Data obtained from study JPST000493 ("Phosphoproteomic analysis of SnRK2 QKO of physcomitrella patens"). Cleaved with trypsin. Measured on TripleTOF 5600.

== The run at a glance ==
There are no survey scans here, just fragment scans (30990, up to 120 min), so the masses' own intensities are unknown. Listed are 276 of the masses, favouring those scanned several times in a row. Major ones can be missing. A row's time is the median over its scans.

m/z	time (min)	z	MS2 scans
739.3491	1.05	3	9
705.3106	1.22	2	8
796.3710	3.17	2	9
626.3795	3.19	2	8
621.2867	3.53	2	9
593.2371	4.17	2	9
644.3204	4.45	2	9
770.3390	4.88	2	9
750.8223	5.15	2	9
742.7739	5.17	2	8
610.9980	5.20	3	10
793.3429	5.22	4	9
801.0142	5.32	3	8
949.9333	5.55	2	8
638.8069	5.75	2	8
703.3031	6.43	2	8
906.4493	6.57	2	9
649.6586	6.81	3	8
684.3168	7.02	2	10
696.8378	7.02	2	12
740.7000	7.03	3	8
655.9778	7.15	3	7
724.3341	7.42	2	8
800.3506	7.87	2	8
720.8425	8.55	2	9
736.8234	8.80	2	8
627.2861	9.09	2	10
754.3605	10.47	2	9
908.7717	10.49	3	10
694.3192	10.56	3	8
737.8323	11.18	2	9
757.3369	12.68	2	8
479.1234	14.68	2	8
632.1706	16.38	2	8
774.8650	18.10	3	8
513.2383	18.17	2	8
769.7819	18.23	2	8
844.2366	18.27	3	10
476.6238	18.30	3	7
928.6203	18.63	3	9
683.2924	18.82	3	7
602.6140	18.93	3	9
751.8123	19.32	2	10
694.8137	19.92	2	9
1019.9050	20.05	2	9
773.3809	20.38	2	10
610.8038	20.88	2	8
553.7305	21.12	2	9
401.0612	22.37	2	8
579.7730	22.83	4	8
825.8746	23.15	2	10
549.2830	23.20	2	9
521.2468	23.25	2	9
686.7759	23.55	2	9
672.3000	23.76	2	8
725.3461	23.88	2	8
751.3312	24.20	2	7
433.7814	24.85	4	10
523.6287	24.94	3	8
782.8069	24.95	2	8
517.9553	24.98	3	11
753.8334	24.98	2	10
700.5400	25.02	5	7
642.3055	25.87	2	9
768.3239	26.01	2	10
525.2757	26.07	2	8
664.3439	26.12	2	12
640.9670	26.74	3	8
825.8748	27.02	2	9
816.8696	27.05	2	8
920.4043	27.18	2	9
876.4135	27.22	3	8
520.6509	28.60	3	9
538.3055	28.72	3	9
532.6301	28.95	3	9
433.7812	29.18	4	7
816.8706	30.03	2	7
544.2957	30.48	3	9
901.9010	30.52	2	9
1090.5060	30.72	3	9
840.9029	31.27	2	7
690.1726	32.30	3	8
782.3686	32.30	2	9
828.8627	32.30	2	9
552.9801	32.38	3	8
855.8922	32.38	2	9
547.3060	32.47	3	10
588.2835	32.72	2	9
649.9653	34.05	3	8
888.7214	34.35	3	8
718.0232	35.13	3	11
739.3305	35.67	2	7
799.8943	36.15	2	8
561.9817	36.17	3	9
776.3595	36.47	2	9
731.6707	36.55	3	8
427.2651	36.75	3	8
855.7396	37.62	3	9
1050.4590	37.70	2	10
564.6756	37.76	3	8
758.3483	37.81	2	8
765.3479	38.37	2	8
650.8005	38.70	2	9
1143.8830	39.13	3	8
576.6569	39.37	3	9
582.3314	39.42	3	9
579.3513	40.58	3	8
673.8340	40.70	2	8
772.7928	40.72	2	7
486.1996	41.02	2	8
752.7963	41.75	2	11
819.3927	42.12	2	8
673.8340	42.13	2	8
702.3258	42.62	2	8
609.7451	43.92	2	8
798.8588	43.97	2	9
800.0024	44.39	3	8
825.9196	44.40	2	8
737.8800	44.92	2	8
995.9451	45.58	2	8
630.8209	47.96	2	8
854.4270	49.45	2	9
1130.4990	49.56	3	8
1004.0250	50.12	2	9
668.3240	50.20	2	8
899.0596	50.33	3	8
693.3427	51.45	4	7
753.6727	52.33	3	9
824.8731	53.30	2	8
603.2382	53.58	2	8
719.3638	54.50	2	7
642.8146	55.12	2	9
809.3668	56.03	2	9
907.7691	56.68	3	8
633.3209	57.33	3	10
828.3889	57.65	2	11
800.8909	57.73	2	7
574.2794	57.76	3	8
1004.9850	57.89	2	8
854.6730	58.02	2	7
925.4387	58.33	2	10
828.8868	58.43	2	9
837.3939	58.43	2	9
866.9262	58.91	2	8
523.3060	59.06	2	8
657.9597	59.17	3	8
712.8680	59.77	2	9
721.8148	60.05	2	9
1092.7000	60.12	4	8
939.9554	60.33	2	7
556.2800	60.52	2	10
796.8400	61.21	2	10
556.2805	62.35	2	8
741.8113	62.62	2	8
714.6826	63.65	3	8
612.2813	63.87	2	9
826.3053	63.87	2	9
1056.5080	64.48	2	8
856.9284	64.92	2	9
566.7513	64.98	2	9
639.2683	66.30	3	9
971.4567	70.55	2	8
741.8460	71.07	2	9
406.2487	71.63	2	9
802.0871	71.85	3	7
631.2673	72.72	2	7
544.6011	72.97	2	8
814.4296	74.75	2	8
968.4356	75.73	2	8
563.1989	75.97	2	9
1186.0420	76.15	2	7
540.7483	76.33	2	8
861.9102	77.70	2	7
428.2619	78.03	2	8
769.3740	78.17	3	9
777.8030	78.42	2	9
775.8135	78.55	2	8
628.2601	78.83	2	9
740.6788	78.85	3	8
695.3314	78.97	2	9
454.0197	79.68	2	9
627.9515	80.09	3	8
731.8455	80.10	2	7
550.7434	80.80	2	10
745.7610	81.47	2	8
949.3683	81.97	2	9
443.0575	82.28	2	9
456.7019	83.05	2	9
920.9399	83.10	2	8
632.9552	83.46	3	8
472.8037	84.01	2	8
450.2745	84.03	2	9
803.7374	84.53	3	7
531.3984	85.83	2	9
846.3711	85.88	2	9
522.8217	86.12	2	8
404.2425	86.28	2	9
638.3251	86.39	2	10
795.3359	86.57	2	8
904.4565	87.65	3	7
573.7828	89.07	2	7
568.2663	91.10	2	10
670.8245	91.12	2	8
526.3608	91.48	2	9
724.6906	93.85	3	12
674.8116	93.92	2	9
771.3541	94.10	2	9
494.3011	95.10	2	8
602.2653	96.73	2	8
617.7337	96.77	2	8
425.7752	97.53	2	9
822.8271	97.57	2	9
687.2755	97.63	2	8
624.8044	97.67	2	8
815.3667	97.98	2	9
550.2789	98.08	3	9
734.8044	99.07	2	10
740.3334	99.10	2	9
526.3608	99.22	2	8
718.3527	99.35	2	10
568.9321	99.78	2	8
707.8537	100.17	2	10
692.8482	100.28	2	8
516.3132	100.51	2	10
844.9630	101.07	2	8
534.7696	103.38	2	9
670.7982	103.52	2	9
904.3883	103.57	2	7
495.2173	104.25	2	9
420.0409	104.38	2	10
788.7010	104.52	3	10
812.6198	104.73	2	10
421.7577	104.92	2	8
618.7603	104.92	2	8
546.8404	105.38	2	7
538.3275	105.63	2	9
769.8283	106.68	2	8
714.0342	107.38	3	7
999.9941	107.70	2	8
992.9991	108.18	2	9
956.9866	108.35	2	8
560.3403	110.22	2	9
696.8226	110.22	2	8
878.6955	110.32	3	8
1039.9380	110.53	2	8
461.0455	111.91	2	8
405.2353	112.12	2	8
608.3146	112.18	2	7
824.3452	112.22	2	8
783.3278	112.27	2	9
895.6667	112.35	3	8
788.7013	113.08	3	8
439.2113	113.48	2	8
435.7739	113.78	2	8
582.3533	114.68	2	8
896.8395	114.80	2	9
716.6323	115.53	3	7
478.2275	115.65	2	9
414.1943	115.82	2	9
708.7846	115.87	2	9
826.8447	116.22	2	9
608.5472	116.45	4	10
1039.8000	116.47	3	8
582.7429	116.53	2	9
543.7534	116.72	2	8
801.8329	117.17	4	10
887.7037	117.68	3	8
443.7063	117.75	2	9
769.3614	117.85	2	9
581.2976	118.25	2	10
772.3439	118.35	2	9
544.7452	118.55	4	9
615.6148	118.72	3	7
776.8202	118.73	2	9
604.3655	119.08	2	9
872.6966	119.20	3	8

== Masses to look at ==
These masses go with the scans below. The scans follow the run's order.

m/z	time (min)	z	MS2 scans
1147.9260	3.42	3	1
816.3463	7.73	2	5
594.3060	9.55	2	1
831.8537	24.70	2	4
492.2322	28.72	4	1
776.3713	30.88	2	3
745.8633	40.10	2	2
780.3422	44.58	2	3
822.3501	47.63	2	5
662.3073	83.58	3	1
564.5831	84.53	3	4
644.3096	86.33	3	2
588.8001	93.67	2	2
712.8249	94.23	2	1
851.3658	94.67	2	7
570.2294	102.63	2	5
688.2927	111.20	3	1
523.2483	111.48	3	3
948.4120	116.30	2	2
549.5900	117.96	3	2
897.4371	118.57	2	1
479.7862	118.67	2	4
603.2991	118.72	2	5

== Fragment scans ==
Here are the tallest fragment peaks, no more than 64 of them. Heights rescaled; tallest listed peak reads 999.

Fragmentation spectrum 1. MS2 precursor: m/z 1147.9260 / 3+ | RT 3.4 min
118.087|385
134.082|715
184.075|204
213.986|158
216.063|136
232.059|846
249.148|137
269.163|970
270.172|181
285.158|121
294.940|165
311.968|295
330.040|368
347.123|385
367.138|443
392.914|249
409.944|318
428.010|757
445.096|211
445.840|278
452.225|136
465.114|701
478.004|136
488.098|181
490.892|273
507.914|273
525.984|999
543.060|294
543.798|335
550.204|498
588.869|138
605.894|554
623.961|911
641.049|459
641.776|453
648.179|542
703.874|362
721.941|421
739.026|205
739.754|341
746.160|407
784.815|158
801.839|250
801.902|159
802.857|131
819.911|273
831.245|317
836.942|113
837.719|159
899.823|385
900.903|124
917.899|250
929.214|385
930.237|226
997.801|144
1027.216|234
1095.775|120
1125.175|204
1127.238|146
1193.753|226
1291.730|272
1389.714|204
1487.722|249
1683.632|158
Possible identities: not identified

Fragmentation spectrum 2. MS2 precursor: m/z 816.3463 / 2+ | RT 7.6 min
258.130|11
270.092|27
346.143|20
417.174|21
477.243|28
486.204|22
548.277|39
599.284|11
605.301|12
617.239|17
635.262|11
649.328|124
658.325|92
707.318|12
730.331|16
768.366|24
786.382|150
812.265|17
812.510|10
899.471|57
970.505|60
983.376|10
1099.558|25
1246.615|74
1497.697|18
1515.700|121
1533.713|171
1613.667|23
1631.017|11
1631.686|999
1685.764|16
Possible identities:
  MSS(ph)FEALHTATNSR - near certain, 98%
What each peak is: {"477.243": "y4", "548.277": "y5", "649.328": "y6", "786.382": "y7", "899.471": "y8", "970.505": "y9", "1099.558": "y10", "1246.615": "y11", "707.318": "y12^2", "983.376": "b8", "768.366": "y7-H2O", "658.325": "y12-H3PO4^2", "1631.686": "prec"}

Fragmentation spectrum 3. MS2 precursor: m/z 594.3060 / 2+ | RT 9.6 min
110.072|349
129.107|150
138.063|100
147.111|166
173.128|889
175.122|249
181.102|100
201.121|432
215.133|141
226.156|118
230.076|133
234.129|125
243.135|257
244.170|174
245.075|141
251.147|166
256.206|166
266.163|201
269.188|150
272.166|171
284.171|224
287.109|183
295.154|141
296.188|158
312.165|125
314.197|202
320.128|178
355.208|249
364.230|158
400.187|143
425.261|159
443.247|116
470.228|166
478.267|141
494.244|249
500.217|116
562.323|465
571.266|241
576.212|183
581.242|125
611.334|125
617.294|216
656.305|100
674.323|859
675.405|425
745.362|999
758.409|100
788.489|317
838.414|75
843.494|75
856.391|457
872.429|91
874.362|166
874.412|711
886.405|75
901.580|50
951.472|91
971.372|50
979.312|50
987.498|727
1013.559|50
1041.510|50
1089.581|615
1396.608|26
Possible identities:
  SLLEAGFDAHK - near certain, 99%
What each peak is: {"147.111": "y1", "284.171": "y2", "355.208": "y3", "470.228": "y4", "617.294": "y5", "674.323": "y6", "745.362": "y7", "874.412": "y8", "987.498": "y9", "494.244": "y9^2", "201.121": "b2", "443.247": "b4", "1041.510": "b10", "656.305": "y6-H2O", "856.391": "y8-H2O", "173.128": "a2", "243.135": "LE internal", "110.072": "imm(H)"}

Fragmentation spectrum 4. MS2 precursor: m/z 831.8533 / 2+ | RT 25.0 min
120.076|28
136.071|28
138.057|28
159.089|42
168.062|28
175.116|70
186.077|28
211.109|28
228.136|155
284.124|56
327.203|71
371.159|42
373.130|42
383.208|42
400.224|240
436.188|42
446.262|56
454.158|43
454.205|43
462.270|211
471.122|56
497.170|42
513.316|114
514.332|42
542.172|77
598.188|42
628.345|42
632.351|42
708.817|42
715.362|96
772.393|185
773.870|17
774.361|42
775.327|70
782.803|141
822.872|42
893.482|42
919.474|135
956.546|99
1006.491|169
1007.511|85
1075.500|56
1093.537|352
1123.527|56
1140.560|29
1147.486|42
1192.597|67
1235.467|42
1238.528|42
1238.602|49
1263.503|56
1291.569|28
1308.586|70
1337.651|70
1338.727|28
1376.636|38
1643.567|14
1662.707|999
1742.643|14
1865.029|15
Possible identities:
  TSS(ph)DVSSFGSDLPQR - toss-up, 50%
  TS(ph)SDVSSFGSDLPQR - long shot, 30%
  T(ph)SSDVSSFGSDLPQR - long shot, 20%
The fragments leave the site open.
What each peak is under the best match: {"175.116": "y1", "400.224": "y3", "513.316": "y4", "628.345": "y5", "715.362": "y6", "772.393": "y7", "919.474": "y8", "1006.491": "y9", "1093.537": "y10", "1192.597": "y11", "383.208": "y3-NH3", "1075.500": "y10-H2O", "1376.636": "y13-H3PO4", "373.130": "b4-H3PO4", "1662.707": "prec"}

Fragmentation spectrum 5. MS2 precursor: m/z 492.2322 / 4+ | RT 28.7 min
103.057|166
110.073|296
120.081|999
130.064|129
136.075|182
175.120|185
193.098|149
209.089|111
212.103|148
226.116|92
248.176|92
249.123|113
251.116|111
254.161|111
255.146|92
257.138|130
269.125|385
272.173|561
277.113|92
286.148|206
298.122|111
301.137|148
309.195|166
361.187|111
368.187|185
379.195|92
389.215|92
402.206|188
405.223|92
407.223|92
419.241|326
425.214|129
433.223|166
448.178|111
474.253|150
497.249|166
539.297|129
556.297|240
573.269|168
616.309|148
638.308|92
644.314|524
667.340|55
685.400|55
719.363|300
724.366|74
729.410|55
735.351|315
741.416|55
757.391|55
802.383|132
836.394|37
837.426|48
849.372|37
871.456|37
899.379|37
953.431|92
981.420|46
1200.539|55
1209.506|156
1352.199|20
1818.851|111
Possible identities:
  FERPNLGGNDM(ox)YHFPR - near certain, 99%
What each peak is: {"175.120": "y1", "272.173": "y2", "419.241": "y3", "556.297": "y4", "719.363": "y5", "981.420": "y7", "1209.506": "y10", "1818.851": "y15", "433.223": "b3", "644.314": "b5", "757.391": "b6", "871.456": "b8", "254.161": "y2-H2O", "255.146": "y2-NH3", "402.206": "y3-NH3", "849.372": "y6-NH3", "836.394": "y14-H2O^2", "249.123": "a2", "405.223": "a3", "729.410": "a6", "212.103": "PN internal", "497.249": "ERPN internal", "110.073": "imm(H)", "120.081": "imm(F)", "136.075": "imm(Y)"}

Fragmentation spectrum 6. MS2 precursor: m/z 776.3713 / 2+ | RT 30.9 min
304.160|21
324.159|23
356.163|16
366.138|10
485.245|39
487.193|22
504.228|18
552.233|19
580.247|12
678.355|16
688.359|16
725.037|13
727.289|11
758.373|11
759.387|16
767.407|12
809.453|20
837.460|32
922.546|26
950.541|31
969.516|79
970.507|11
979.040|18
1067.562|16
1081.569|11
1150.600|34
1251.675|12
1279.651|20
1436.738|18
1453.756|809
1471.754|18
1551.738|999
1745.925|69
Possible identities:
  SGPSRPLAAIMS(ph)ER - very likely, 90%
What each peak is: {"304.160": "y2", "485.245": "b5", "837.460": "b9", "950.541": "b10", "1081.569": "b11", "504.228": "y4-H3PO4", "759.387": "y7-H3PO4", "969.516": "y9-H3PO4", "678.355": "b7-NH3", "1150.600": "b12-H3PO4", "1279.651": "b13-H3PO4", "922.546": "a10", "1551.738": "prec"}

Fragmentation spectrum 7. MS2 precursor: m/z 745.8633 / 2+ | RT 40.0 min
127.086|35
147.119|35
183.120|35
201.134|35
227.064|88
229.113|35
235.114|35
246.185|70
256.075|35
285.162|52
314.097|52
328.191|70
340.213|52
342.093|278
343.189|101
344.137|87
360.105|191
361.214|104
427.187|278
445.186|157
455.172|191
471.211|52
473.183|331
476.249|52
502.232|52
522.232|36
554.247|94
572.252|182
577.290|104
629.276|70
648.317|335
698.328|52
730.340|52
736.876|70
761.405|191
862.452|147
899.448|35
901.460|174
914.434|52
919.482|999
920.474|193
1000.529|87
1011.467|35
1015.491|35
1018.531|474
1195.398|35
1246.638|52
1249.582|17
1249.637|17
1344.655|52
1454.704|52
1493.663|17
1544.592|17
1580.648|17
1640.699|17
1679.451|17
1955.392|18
Possible identities:
  EDDIVGTLATDDVK - near certain, 99%
What each peak is: {"246.185": "y2", "361.214": "y3", "577.290": "y5", "648.317": "y6", "761.405": "y7", "862.452": "y8", "919.482": "y9", "1018.531": "y10", "1246.638": "y12", "360.105": "b3", "473.183": "b4", "572.252": "b5", "629.276": "b6", "730.340": "b7", "914.434": "b9", "1015.491": "b10", "901.460": "y9-H2O", "1000.529": "y10-H2O", "1344.655": "y13-NH3", "227.064": "b2-H2O", "342.093": "b3-H2O", "455.172": "b4-H2O", "554.247": "b5-H2O"}

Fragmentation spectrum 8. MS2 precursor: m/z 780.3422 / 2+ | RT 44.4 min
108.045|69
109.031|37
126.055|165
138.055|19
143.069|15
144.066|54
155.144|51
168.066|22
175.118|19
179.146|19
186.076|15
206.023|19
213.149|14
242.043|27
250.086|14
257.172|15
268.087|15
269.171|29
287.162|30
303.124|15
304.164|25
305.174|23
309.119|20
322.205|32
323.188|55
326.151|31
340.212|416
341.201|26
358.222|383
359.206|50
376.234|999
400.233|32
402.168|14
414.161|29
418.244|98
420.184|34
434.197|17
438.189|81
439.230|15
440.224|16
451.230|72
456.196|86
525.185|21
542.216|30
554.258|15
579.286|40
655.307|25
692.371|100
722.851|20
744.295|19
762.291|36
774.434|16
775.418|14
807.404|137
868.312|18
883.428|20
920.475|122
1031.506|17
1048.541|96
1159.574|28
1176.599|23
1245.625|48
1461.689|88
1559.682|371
Possible identities:
  S(ph)ESQQLDLQFER - toss-up, 55%
  SES(ph)QQLDLQFER - toss-up, 40%
The fragments leave the site open.
What each peak is under the best match: {"175.118": "y1", "304.164": "y2", "451.230": "y3", "579.286": "y4", "692.371": "y5", "807.404": "y6", "920.475": "y7", "1048.541": "y8", "1176.599": "y9", "868.312": "b7", "434.197": "y3-NH3", "1031.506": "y8-NH3", "1159.574": "y9-NH3", "1245.625": "y10-H2O", "414.161": "b4-H3PO4", "542.216": "b5-H3PO4", "655.307": "b6-H3PO4", "883.428": "b8-H3PO4"}

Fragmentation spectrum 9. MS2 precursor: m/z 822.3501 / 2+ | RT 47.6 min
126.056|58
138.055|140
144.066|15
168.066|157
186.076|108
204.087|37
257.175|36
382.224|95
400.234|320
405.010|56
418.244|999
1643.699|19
Possible identities:
  SNSVHES(ph)TENLYAL - long shot, 15%
  SNS(ph)VHESTENLYAL - long shot, 15%
  S(ph)NSVHESTENLYAL - long shot, 15%
  SNSVHEST(ph)ENLYAL - long shot, 10%
  something unlisted - toss-up, 45%
The fragments leave the site open.
What each peak is under the best match: {"1643.699": "prec"}

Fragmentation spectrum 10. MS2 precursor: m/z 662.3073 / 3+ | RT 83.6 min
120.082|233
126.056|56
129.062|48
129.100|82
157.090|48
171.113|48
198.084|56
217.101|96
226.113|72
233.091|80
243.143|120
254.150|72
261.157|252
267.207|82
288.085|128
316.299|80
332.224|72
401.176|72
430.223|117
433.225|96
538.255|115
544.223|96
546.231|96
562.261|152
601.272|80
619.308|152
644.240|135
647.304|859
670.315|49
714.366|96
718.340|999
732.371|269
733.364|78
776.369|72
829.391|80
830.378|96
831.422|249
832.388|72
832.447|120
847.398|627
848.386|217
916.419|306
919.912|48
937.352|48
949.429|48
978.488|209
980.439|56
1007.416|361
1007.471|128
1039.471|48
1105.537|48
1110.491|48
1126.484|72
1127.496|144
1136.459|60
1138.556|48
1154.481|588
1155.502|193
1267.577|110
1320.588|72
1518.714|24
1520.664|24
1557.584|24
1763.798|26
Possible identities:
  ERFEGLDC(cam)FLAGDDVNK - near certain, 99%
What each peak is: {"261.157": "y2", "647.304": "y6", "718.340": "y7", "831.422": "y8", "978.488": "y9", "433.225": "b3", "562.261": "b4", "732.371": "b6", "847.398": "b7", "1007.416": "b8", "1154.481": "b9", "1267.577": "b10", "919.912": "b16^2", "601.272": "b5-H2O", "714.366": "b6-H2O", "829.391": "b7-H2O", "830.378": "b7-NH3", "1320.588": "b11-H2O", "171.113": "GL internal", "288.085": "GDD internal", "120.082": "imm(F)"}

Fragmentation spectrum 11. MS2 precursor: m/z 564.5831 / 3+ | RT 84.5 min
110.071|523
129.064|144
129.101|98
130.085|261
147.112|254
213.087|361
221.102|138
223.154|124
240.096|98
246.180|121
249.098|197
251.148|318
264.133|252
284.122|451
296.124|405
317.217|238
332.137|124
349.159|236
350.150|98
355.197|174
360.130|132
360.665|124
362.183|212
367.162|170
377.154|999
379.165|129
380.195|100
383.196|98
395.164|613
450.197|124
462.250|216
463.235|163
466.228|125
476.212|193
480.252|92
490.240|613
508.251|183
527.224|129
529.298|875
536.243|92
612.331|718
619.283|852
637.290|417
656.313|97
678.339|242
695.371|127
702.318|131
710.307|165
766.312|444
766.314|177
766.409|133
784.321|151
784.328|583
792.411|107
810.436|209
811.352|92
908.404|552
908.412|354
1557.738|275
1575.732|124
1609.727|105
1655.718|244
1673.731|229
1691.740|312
Possible identities:
  EQHLEM(ox)PTT(ph)PDAVK - near certain, 99%
What each peak is: {"147.112": "y1", "246.180": "y2", "317.217": "y3", "529.298": "y5", "710.307": "y6", "811.352": "y7", "908.412": "y8", "395.164": "b3", "508.251": "b4", "637.290": "b5", "784.328": "b6", "129.101": "y1-H2O", "130.085": "y1-NH3", "612.331": "y6-H3PO4", "810.436": "y8-H3PO4", "240.096": "b2-H2O", "377.154": "b3-H2O", "490.240": "b4-H2O", "619.283": "b5-H2O", "766.314": "b6-H2O", "480.252": "a4", "1691.740": "prec", "213.087": "PD internal", "223.154": "HL-CO internal", "251.148": "HL internal", "284.122": "PDA internal", "527.224": "HLEM(ox) internal", "110.071": "imm(H)"}

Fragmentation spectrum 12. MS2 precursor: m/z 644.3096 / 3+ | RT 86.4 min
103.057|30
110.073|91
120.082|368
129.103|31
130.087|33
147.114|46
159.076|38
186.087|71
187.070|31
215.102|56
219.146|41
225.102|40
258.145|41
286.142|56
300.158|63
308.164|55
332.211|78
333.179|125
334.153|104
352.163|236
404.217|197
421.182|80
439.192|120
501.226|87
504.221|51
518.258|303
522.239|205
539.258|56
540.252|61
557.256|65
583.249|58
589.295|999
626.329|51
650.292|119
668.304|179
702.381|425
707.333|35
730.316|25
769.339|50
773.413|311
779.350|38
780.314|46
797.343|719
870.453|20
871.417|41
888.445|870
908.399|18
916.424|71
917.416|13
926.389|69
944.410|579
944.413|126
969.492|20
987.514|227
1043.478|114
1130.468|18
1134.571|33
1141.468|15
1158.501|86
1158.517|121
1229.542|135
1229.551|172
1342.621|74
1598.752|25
Possible identities:
  DVHSTQEFVDALANAGEK - near certain, 99%
What each peak is: {"147.114": "y1", "333.179": "y3", "404.217": "y4", "518.258": "y5", "589.295": "y6", "702.381": "y7", "773.413": "y8", "888.445": "y9", "987.514": "y10", "1134.571": "y11", "215.102": "b2", "352.163": "b3", "439.192": "b4", "540.252": "b5", "668.304": "b6", "797.343": "b7", "944.410": "b8", "1043.478": "b9", "522.239": "b9^2", "1158.501": "b10", "1229.542": "b11", "1342.621": "b12", "707.333": "b13^2", "1598.752": "b15", "129.103": "y1-H2O", "130.087": "y1-NH3", "258.145": "y2-H2O", "501.226": "y5-NH3", "286.142": "y6-H2O^2", "871.417": "y9-NH3", "969.492": "y10-H2O", "334.153": "b3-H2O", "421.182": "b4-H2O", "650.292": "b6-H2O", "780.314": "b7-NH3", "926.389": "b8-H2O", "1141.468": "b10-NH3", "159.076": "DA-CO internal", "186.087": "AN internal", "187.070": "DA internal", "300.158": "DAL internal", "110.073": "imm(H)", "120.082": "imm(F)"}

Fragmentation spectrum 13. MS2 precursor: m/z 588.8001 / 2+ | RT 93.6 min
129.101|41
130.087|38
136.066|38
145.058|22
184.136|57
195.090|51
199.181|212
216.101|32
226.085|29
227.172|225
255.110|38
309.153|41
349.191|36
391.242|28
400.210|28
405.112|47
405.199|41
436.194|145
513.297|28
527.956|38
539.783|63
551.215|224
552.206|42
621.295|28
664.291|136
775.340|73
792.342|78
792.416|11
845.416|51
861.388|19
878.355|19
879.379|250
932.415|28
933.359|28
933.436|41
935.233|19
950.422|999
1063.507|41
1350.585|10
Possible identities:
  IIASQLDC(cam)EK - near certain, 99%
What each peak is: {"436.194": "y3", "551.215": "y4", "664.291": "y5", "792.342": "y6", "879.379": "y7", "950.422": "y8", "1063.507": "y9", "227.172": "b2", "513.297": "b5", "129.101": "y1-H2O", "130.087": "y1-NH3", "775.340": "y6-NH3", "861.388": "y7-H2O", "932.415": "y8-H2O", "199.181": "a2"}

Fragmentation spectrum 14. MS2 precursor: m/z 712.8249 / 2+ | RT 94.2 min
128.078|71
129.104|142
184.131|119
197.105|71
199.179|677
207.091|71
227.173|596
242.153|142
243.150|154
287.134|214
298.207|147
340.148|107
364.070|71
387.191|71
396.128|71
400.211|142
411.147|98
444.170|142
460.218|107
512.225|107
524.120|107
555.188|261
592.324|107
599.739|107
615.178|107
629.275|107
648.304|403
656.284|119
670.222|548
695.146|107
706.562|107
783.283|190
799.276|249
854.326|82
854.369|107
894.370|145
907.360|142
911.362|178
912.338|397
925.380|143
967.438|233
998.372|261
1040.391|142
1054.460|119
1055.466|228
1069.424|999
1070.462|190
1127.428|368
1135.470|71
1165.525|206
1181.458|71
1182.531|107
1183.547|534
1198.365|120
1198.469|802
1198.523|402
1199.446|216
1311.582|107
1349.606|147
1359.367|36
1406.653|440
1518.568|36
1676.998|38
Relative to scan 13, the neutral mass is about 248.05 Da heavier. Recurring here: that scan's b2. Moved by the same mass: that scan's y5 to 912.338, y6 to 1040.391, y7 to 1127.428, y8 to 1198.469.
Possible identities:
  IIASQLDC(gsh)EK - very likely, 85%
  something unlisted - long shot, 15%
What each peak is: {"912.338": "y5", "1040.391": "y6", "1127.428": "y7", "1198.469": "y8", "599.739": "y8^2", "656.284": "y9^2", "227.173": "b2", "298.207": "b3", "1181.458": "y8-NH3", "199.179": "a2", "287.134": "ASQ internal"}

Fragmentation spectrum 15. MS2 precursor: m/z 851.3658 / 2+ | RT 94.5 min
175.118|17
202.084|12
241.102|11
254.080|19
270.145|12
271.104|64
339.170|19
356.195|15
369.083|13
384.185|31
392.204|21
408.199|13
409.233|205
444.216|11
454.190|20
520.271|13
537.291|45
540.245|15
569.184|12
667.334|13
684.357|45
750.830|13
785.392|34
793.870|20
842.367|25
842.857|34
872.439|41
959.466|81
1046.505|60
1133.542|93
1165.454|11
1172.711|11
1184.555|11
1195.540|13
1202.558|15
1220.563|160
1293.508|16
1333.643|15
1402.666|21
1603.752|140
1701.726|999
Possible identities:
  SNS(ph)LSSSSSTFQPHR - near certain, 99%
What each peak is: {"175.118": "y1", "409.233": "y3", "537.291": "y4", "684.357": "y5", "785.392": "y6", "872.439": "y7", "959.466": "y8", "1046.505": "y9", "1133.542": "y10", "1220.563": "y11", "1333.643": "y12", "667.334": "y12^2", "750.830": "y13^2", "202.084": "b2", "369.083": "b3", "1165.454": "b11", "1293.508": "b12", "392.204": "y3-NH3", "520.271": "y4-NH3", "1202.558": "y11-H2O", "1402.666": "y13-H3PO4", "271.104": "b3-H3PO4", "384.185": "b4-H3PO4", "1195.540": "b12-H3PO4", "842.367": "prec-H2O^2", "842.857": "prec-NH3^2", "1701.726": "prec"}

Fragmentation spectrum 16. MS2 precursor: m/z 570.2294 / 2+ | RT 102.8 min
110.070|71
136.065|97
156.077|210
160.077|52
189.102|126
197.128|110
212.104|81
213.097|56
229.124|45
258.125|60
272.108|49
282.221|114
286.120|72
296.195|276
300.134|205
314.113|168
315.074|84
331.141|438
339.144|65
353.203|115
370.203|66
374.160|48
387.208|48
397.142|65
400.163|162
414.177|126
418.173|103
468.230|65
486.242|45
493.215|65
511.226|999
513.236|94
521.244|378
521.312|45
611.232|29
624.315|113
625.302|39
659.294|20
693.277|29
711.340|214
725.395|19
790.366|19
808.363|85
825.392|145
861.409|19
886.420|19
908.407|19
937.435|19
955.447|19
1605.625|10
Possible identities:
  S(ph)FNSLPNSGH - near certain, 99%
What each peak is: {"156.077": "y1", "213.097": "y2", "300.134": "y3", "414.177": "y4", "511.226": "y5", "624.315": "y6", "711.340": "y7", "825.392": "y8", "315.074": "b2", "397.142": "y4-NH3", "493.215": "y5-H2O", "808.363": "y8-NH3", "331.141": "b3-H3PO4", "418.173": "b4-H3PO4", "611.232": "b5-H2O", "886.420": "b9-H3PO4", "521.244": "prec-H3PO4^2", "212.104": "PN internal", "110.070": "imm(H)"}

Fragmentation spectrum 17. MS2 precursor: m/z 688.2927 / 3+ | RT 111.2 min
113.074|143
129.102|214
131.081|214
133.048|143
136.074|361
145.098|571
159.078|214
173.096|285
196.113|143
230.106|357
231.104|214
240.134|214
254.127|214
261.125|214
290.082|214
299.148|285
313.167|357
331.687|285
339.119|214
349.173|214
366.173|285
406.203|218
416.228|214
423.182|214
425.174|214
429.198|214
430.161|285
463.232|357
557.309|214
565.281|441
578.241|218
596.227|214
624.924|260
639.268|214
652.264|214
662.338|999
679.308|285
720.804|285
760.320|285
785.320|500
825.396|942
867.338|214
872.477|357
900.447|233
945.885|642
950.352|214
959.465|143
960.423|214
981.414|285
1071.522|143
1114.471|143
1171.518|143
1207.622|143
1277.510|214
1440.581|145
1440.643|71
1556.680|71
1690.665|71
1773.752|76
Possible identities:
  TAGTYEYYC(cam)EPHQGAGMK - very likely, 90%
What each peak is: {"406.203": "y4", "463.232": "y5", "825.396": "y8", "1114.471": "y10", "1277.510": "y11", "639.268": "y11^2", "1440.581": "y12", "720.804": "y12^2", "785.320": "y13^2", "945.885": "y16^2", "981.414": "y17^2", "129.102": "y1-H2O", "261.125": "y2-NH3", "950.352": "b17-NH3^2", "145.098": "a2", "136.074": "imm(Y)"}

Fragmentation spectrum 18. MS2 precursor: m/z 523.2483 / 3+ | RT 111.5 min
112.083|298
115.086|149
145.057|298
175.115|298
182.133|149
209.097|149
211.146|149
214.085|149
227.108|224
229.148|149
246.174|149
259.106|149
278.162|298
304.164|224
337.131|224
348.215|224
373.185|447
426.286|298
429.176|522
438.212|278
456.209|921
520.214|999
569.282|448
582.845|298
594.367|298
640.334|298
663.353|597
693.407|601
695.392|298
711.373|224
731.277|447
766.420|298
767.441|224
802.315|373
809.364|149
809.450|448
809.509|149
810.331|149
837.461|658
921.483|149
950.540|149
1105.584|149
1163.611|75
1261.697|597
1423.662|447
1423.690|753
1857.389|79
Compared with scan 6, the neutral mass is about 16.00 Da heavier. Recurring here: that scan's b9, b10 and y2.
Possible identities:
  SGPSRPLAAIM(ox)S(ph)ER - near certain, 99%
What each peak is: {"304.164": "y2", "731.277": "y5", "802.315": "y6", "1423.690": "y12", "695.392": "b7", "766.420": "b8", "837.461": "b9", "950.540": "b10", "373.185": "y3-H3PO4", "520.214": "y4-H3PO4", "663.353": "y12-H3PO4^2"}

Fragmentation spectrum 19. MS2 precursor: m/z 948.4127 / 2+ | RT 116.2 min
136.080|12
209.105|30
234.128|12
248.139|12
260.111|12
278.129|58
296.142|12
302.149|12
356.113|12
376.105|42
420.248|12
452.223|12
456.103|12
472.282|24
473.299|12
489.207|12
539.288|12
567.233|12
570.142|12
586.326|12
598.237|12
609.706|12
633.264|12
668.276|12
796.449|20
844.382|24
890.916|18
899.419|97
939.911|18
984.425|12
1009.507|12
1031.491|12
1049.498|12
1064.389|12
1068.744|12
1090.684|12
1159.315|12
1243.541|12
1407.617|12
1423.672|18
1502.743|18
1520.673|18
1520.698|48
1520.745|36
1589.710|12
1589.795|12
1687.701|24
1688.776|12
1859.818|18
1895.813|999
Possible identities:
  AHS(ph)PPTSELENNGSFTK - very likely, 90%
What each peak is: {"539.288": "y5", "1009.507": "y9", "1423.672": "y13", "1520.745": "y14", "1687.701": "y15", "844.382": "y15^2", "209.105": "b2", "376.105": "b3", "1502.743": "y14-H2O", "278.129": "b3-H3PO4", "1031.491": "b10-H3PO4", "899.419": "prec-H3PO4^2", "939.911": "prec-NH3^2"}

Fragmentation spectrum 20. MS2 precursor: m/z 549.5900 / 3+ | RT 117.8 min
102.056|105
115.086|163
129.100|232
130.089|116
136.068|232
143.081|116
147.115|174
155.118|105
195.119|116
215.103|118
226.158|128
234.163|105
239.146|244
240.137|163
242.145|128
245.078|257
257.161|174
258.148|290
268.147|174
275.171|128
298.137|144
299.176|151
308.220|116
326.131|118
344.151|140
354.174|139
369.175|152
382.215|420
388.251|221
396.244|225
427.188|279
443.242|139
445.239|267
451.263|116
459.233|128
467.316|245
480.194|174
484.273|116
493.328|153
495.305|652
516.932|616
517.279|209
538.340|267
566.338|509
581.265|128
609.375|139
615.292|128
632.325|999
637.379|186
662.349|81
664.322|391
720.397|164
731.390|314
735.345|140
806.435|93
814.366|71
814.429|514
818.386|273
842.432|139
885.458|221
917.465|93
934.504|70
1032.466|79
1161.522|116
Possible identities:
  AART(ph)IAAT(ph)VDEIQK - near certain, 99%
What each peak is: {"147.115": "y1", "275.171": "y2", "388.251": "y3", "632.325": "y5", "731.390": "y6", "143.081": "b2", "480.194": "b4", "664.322": "b6", "735.345": "b7", "257.161": "y2-H2O", "258.148": "y2-NH3", "615.292": "y5-NH3", "814.429": "y7-H3PO4", "885.458": "y8-H3PO4", "443.242": "y8-H3PO4^2", "382.215": "b4-H3PO4", "495.305": "b5-H3PO4", "566.338": "b6-H3PO4", "637.379": "b7-H3PO4", "818.386": "b8-H3PO4", "917.465": "b9-H3PO4", "459.233": "b9-H3PO4^2", "1161.522": "b11-H3PO4", "581.265": "b11-H3PO4^2", "115.086": "a2", "516.932": "prec-H3PO4^3", "215.103": "VD internal", "245.078": "DE internal", "102.056": "imm(E)"}

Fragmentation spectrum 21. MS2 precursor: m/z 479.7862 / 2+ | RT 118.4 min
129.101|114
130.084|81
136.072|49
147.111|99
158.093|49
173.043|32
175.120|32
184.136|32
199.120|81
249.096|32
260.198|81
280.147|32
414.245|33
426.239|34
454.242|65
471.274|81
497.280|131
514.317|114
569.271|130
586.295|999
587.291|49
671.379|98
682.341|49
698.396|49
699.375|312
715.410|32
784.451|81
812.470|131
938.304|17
Possible identities:
  RSGLGDILK - near certain, 99%
What each peak is: {"147.111": "y1", "260.198": "y2", "414.245": "b4", "471.274": "b5", "586.295": "b6", "699.375": "b7", "812.470": "b8", "129.101": "y1-H2O", "130.084": "y1-NH3", "698.396": "y7-NH3", "784.451": "y8-H2O", "454.242": "b5-NH3", "569.271": "b6-NH3", "682.341": "b7-NH3", "671.379": "a7"}

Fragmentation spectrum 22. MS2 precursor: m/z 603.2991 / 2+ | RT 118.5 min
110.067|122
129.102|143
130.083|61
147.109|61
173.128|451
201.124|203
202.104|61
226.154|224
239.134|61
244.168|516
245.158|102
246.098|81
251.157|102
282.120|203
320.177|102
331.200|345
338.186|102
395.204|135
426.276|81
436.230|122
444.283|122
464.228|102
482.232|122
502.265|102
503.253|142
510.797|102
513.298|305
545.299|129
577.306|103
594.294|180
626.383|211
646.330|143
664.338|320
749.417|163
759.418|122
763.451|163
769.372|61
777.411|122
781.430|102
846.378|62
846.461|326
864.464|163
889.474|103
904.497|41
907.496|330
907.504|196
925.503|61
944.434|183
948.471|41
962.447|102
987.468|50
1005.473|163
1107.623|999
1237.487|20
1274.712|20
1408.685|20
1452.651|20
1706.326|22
Possible identities:
  SLGSHLS(ph)LSPK - near certain, 98%
What each peak is: {"244.168": "y2", "331.200": "y3", "444.283": "y4", "948.471": "y8", "1005.473": "y9", "201.124": "b2", "482.232": "b5", "962.447": "b9", "129.102": "y1-H2O", "226.154": "y2-H2O", "426.276": "y4-H2O", "513.298": "y5-H3PO4", "626.383": "y6-H3PO4", "763.451": "y7-H3PO4", "907.496": "y9-H3PO4", "987.468": "y9-H2O", "510.797": "y10-H3PO4^2", "464.228": "b5-H2O", "577.306": "b6-H2O", "664.338": "b7-H3PO4", "777.411": "b8-H3PO4", "864.464": "b9-H3PO4", "944.434": "b9-H2O", "173.128": "a2", "594.294": "prec-H2O^2", "282.120": "GSH internal", "338.186": "SHL internal", "395.204": "LGSH internal"}

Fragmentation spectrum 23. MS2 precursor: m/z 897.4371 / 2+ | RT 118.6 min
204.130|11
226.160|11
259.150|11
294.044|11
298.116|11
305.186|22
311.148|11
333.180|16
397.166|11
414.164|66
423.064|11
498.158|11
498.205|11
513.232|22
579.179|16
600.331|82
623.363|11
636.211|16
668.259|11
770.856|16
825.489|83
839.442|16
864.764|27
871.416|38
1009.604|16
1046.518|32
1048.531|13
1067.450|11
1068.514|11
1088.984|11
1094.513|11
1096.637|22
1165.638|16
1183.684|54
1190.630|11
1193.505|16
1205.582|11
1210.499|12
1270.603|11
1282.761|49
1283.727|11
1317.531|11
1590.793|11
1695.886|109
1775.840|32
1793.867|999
Possible identities:
  S(ph)GSEAVSSLAPKPAVEGK - likely, 75%
  SGS(ph)EAVSSLAPKPAVEGK - long shot, 15%
The fragments leave the site open.
What each peak is under the best match: {"204.130": "y2", "333.180": "y3", "600.331": "y6", "825.489": "y8", "1009.604": "y10", "1096.637": "y11", "1183.684": "y12", "1282.761": "y13", "1165.638": "y12-H2O", "294.044": "b3-H2O", "414.164": "b5-H3PO4", "513.232": "b6-H3PO4", "871.416": "b10-H3PO4", "1793.867": "prec"}

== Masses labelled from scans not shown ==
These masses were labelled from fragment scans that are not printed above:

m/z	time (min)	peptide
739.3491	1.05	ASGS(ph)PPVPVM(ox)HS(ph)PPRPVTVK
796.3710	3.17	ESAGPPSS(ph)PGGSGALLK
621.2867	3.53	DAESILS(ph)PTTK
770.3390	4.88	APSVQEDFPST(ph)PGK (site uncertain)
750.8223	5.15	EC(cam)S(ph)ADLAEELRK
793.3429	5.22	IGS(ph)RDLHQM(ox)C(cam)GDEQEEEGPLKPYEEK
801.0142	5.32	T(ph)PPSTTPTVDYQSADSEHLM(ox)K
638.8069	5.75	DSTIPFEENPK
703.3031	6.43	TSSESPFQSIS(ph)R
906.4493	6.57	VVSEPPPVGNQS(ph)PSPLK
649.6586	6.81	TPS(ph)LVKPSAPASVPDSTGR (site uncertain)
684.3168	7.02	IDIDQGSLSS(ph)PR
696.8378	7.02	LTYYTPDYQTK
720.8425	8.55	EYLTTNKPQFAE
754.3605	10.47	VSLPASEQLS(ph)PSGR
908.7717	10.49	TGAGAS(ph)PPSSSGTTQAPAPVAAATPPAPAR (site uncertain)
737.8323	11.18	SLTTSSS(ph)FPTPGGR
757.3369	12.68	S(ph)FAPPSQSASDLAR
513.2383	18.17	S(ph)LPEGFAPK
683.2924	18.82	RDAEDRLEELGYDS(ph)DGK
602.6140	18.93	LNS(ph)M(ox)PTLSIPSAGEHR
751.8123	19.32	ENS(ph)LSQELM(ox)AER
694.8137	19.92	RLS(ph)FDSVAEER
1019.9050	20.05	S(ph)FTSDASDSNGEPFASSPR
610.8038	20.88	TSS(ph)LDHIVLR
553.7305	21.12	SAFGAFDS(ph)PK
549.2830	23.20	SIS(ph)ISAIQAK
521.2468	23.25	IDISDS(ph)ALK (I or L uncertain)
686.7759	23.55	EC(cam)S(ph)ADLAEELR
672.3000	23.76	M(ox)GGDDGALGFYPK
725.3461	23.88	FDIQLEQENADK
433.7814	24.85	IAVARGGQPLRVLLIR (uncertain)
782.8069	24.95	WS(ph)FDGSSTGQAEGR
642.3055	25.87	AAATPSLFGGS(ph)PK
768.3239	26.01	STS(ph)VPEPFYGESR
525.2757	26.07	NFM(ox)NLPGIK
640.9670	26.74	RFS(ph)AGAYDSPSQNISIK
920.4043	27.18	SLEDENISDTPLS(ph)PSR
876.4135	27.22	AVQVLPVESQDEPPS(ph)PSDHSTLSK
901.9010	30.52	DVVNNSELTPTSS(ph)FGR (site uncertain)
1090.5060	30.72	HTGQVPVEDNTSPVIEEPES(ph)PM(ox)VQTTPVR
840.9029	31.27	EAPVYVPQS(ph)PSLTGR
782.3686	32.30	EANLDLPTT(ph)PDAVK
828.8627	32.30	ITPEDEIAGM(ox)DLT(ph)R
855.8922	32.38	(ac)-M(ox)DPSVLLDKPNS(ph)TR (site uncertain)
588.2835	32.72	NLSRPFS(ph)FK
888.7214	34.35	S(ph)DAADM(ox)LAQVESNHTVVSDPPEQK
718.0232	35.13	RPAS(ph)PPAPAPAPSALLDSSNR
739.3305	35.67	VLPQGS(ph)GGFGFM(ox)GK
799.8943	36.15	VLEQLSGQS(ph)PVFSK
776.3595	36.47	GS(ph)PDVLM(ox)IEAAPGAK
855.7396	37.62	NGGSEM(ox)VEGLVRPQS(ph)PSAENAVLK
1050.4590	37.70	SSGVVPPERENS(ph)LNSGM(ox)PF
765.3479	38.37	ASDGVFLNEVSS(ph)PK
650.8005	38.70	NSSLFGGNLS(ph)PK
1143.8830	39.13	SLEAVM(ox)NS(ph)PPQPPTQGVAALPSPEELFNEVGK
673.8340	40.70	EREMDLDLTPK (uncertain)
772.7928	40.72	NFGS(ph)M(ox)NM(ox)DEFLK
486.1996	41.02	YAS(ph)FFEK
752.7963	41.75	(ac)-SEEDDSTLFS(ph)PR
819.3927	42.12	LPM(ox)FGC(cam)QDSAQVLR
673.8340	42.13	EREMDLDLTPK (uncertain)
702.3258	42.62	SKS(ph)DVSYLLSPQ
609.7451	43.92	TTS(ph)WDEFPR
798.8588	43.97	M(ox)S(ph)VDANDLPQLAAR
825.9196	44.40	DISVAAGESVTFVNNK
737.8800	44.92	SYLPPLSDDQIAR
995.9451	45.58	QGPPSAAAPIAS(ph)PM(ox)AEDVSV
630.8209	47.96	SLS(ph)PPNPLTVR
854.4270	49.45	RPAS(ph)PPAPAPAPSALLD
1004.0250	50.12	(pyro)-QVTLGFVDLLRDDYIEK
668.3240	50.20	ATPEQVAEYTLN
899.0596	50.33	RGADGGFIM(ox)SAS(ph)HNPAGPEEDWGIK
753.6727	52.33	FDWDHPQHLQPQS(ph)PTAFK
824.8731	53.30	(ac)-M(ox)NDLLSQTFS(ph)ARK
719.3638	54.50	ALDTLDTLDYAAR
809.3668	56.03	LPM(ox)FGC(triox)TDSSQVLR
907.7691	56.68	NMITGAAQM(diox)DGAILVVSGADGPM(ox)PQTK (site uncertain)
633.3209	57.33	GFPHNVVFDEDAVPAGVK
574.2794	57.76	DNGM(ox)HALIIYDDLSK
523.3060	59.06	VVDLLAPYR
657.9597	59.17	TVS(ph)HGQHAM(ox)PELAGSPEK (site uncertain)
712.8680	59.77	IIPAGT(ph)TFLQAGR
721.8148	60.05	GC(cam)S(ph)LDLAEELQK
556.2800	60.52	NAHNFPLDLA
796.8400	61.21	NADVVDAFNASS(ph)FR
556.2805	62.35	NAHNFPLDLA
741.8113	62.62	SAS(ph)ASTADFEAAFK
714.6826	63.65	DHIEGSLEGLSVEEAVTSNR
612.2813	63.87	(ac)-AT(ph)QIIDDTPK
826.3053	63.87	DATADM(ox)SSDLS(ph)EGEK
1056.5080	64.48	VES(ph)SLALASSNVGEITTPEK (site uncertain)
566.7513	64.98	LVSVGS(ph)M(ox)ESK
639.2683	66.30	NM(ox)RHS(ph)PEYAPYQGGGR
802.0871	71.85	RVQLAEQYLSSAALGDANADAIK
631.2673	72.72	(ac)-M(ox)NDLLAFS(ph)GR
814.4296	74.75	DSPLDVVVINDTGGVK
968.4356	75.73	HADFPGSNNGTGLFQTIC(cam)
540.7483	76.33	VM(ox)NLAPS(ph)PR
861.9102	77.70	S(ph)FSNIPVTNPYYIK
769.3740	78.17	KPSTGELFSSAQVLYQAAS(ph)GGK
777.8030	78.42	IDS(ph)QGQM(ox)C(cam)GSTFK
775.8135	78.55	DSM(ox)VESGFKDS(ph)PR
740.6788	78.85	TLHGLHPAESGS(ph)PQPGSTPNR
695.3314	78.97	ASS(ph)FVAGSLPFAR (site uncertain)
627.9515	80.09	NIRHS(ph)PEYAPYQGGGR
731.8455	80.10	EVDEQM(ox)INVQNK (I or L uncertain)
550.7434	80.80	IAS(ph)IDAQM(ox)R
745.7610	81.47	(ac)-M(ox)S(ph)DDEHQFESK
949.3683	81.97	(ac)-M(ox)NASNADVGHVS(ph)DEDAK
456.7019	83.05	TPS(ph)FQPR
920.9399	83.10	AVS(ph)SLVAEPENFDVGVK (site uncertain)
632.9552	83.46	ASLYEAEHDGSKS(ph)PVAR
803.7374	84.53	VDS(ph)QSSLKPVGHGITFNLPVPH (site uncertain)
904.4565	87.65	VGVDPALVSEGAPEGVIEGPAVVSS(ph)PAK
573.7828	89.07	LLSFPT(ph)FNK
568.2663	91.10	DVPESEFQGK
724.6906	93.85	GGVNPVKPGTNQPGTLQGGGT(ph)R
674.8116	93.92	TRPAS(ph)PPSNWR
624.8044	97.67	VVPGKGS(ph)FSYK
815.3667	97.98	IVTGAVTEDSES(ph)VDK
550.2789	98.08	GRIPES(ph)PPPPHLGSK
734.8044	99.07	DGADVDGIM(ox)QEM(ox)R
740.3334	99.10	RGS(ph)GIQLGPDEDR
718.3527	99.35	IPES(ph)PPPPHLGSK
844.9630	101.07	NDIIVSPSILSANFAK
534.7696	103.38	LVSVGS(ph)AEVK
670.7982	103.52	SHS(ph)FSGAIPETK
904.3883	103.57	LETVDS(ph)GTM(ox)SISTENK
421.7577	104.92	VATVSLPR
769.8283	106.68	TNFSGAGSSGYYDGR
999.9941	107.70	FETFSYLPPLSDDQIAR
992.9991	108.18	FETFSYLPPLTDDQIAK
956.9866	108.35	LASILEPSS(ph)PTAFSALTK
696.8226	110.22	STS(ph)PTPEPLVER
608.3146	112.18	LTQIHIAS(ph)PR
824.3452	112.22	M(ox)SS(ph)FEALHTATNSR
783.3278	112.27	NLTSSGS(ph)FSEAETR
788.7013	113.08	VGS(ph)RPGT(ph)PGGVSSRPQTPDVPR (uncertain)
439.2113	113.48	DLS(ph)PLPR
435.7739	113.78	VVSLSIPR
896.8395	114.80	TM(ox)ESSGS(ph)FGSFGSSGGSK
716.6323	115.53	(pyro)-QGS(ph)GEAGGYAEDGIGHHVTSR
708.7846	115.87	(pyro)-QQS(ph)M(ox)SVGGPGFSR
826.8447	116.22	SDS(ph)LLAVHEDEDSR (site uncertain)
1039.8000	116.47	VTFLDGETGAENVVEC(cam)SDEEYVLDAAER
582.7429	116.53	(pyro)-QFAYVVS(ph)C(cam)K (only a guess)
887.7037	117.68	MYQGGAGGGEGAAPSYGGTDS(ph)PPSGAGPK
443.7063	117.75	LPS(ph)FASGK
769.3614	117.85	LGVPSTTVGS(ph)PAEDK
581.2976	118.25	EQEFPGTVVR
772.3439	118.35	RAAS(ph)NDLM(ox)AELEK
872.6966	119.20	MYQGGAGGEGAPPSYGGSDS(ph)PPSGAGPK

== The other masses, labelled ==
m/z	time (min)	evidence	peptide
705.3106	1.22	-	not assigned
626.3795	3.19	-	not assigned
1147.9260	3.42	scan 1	not assigned
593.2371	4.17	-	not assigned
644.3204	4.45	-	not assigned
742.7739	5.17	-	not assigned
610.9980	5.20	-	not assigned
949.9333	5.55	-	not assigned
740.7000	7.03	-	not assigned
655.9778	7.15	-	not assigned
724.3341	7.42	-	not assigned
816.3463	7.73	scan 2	MSS(ph)FEALHTATNSR
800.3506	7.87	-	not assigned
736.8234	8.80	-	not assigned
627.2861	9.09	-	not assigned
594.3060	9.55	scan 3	SLLEAGFDAHK
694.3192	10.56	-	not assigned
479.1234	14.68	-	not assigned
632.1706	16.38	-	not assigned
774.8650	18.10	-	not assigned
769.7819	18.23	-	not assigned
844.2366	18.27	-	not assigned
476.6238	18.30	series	likely a PEG-type polymer or detergent, in a series 44.026 Da apart in neutral mass
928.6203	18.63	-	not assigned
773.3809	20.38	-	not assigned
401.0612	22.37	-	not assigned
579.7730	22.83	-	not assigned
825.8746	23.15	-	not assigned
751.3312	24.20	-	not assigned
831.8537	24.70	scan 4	TSS(ph)DVSSFGSDLPQR (site uncertain)
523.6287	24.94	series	likely a PEG-type polymer or detergent, in a series 44.026 Da apart in neutral mass
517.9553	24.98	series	likely a PEG-type polymer or detergent, in a series 44.026 Da apart in neutral mass
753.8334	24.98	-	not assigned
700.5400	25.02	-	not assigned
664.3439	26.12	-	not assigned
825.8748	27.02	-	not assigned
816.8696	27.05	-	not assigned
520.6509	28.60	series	likely a PEG-type polymer or detergent, in a series 44.026 Da apart in neutral mass
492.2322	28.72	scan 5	FERPNLGGNDM(ox)YHFPR
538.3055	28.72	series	likely a PEG-type polymer or detergent, in a series 44.026 Da apart in neutral mass
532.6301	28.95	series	likely a PEG-type polymer or detergent, in a series 44.026 Da apart in neutral mass
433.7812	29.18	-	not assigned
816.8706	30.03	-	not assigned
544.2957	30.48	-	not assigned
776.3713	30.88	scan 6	SGPSRPLAAIMS(ph)ER
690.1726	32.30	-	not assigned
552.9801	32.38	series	likely a PEG-type polymer or detergent, in a series 44.026 Da apart in neutral mass
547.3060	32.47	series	likely a PEG-type polymer or detergent, in a series 44.026 Da apart in neutral mass
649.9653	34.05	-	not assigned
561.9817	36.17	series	likely a PEG-type polymer or detergent, in a series 44.026 Da apart in neutral mass
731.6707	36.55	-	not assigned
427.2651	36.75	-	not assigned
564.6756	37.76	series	likely a PEG-type polymer or detergent, in a series 44.026 Da apart in neutral mass
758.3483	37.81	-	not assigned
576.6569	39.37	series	likely a PEG-type polymer or detergent, in a series 44.026 Da apart in neutral mass
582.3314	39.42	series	likely a PEG-type polymer or detergent, in a series 44.026 Da apart in neutral mass
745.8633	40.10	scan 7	EDDIVGTLATDDVK
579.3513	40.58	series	likely a PEG-type polymer or detergent, in a series 44.026 Da apart in neutral mass
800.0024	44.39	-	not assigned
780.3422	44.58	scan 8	S(ph)ESQQLDLQFER (site uncertain)
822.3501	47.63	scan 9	SNSVHES(ph)TENLYAL (only a guess)
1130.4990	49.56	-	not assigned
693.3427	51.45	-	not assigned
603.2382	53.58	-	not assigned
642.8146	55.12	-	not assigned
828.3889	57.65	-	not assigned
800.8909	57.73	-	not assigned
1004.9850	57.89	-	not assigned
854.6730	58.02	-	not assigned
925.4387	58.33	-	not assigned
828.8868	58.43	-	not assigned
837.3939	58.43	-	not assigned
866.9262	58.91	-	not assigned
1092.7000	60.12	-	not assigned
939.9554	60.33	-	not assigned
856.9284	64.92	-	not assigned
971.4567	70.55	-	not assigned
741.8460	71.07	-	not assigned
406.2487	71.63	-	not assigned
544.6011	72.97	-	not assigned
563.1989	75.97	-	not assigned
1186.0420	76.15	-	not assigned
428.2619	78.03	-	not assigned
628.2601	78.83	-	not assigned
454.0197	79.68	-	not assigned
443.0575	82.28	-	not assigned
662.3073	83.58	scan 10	ERFEGLDC(cam)FLAGDDVNK
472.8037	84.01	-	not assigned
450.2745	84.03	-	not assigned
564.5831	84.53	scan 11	EQHLEM(ox)PTT(ph)PDAVK
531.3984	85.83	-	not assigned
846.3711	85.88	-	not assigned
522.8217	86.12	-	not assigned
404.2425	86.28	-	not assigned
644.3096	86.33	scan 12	DVHSTQEFVDALANAGEK
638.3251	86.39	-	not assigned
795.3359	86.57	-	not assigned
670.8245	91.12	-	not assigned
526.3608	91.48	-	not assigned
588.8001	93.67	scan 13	IIASQLDC(cam)EK
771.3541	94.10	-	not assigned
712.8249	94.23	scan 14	IIASQLDC(gsh)EK
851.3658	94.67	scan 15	SNS(ph)LSSSSSTFQPHR
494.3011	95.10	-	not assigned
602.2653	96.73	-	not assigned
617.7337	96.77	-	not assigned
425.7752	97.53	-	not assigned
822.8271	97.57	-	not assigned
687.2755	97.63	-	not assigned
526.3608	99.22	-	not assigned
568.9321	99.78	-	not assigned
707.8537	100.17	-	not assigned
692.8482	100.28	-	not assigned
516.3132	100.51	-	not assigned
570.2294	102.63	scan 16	S(ph)FNSLPNSGH
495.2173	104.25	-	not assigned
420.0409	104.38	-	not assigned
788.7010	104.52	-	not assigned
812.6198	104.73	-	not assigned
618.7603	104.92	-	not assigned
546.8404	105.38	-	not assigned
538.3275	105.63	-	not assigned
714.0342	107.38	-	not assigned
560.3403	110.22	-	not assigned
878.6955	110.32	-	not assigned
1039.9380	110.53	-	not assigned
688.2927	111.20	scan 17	TAGTYEYYC(cam)EPHQGAGMK
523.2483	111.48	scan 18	SGPSRPLAAIM(ox)S(ph)ER
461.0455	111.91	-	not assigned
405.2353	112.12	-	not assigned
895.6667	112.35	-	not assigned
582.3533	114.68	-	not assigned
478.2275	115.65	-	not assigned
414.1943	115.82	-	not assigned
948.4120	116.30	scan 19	AHS(ph)PPTSELENNGSFTK
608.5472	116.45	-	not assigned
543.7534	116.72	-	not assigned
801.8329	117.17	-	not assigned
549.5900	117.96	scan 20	AART(ph)IAAT(ph)VDEIQK
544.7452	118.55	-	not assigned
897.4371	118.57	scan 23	S(ph)GSEAVSSLAPKPAVEGK (site uncertain)
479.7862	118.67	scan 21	RSGLGDILK
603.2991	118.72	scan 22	SLGSHLS(ph)LSPK
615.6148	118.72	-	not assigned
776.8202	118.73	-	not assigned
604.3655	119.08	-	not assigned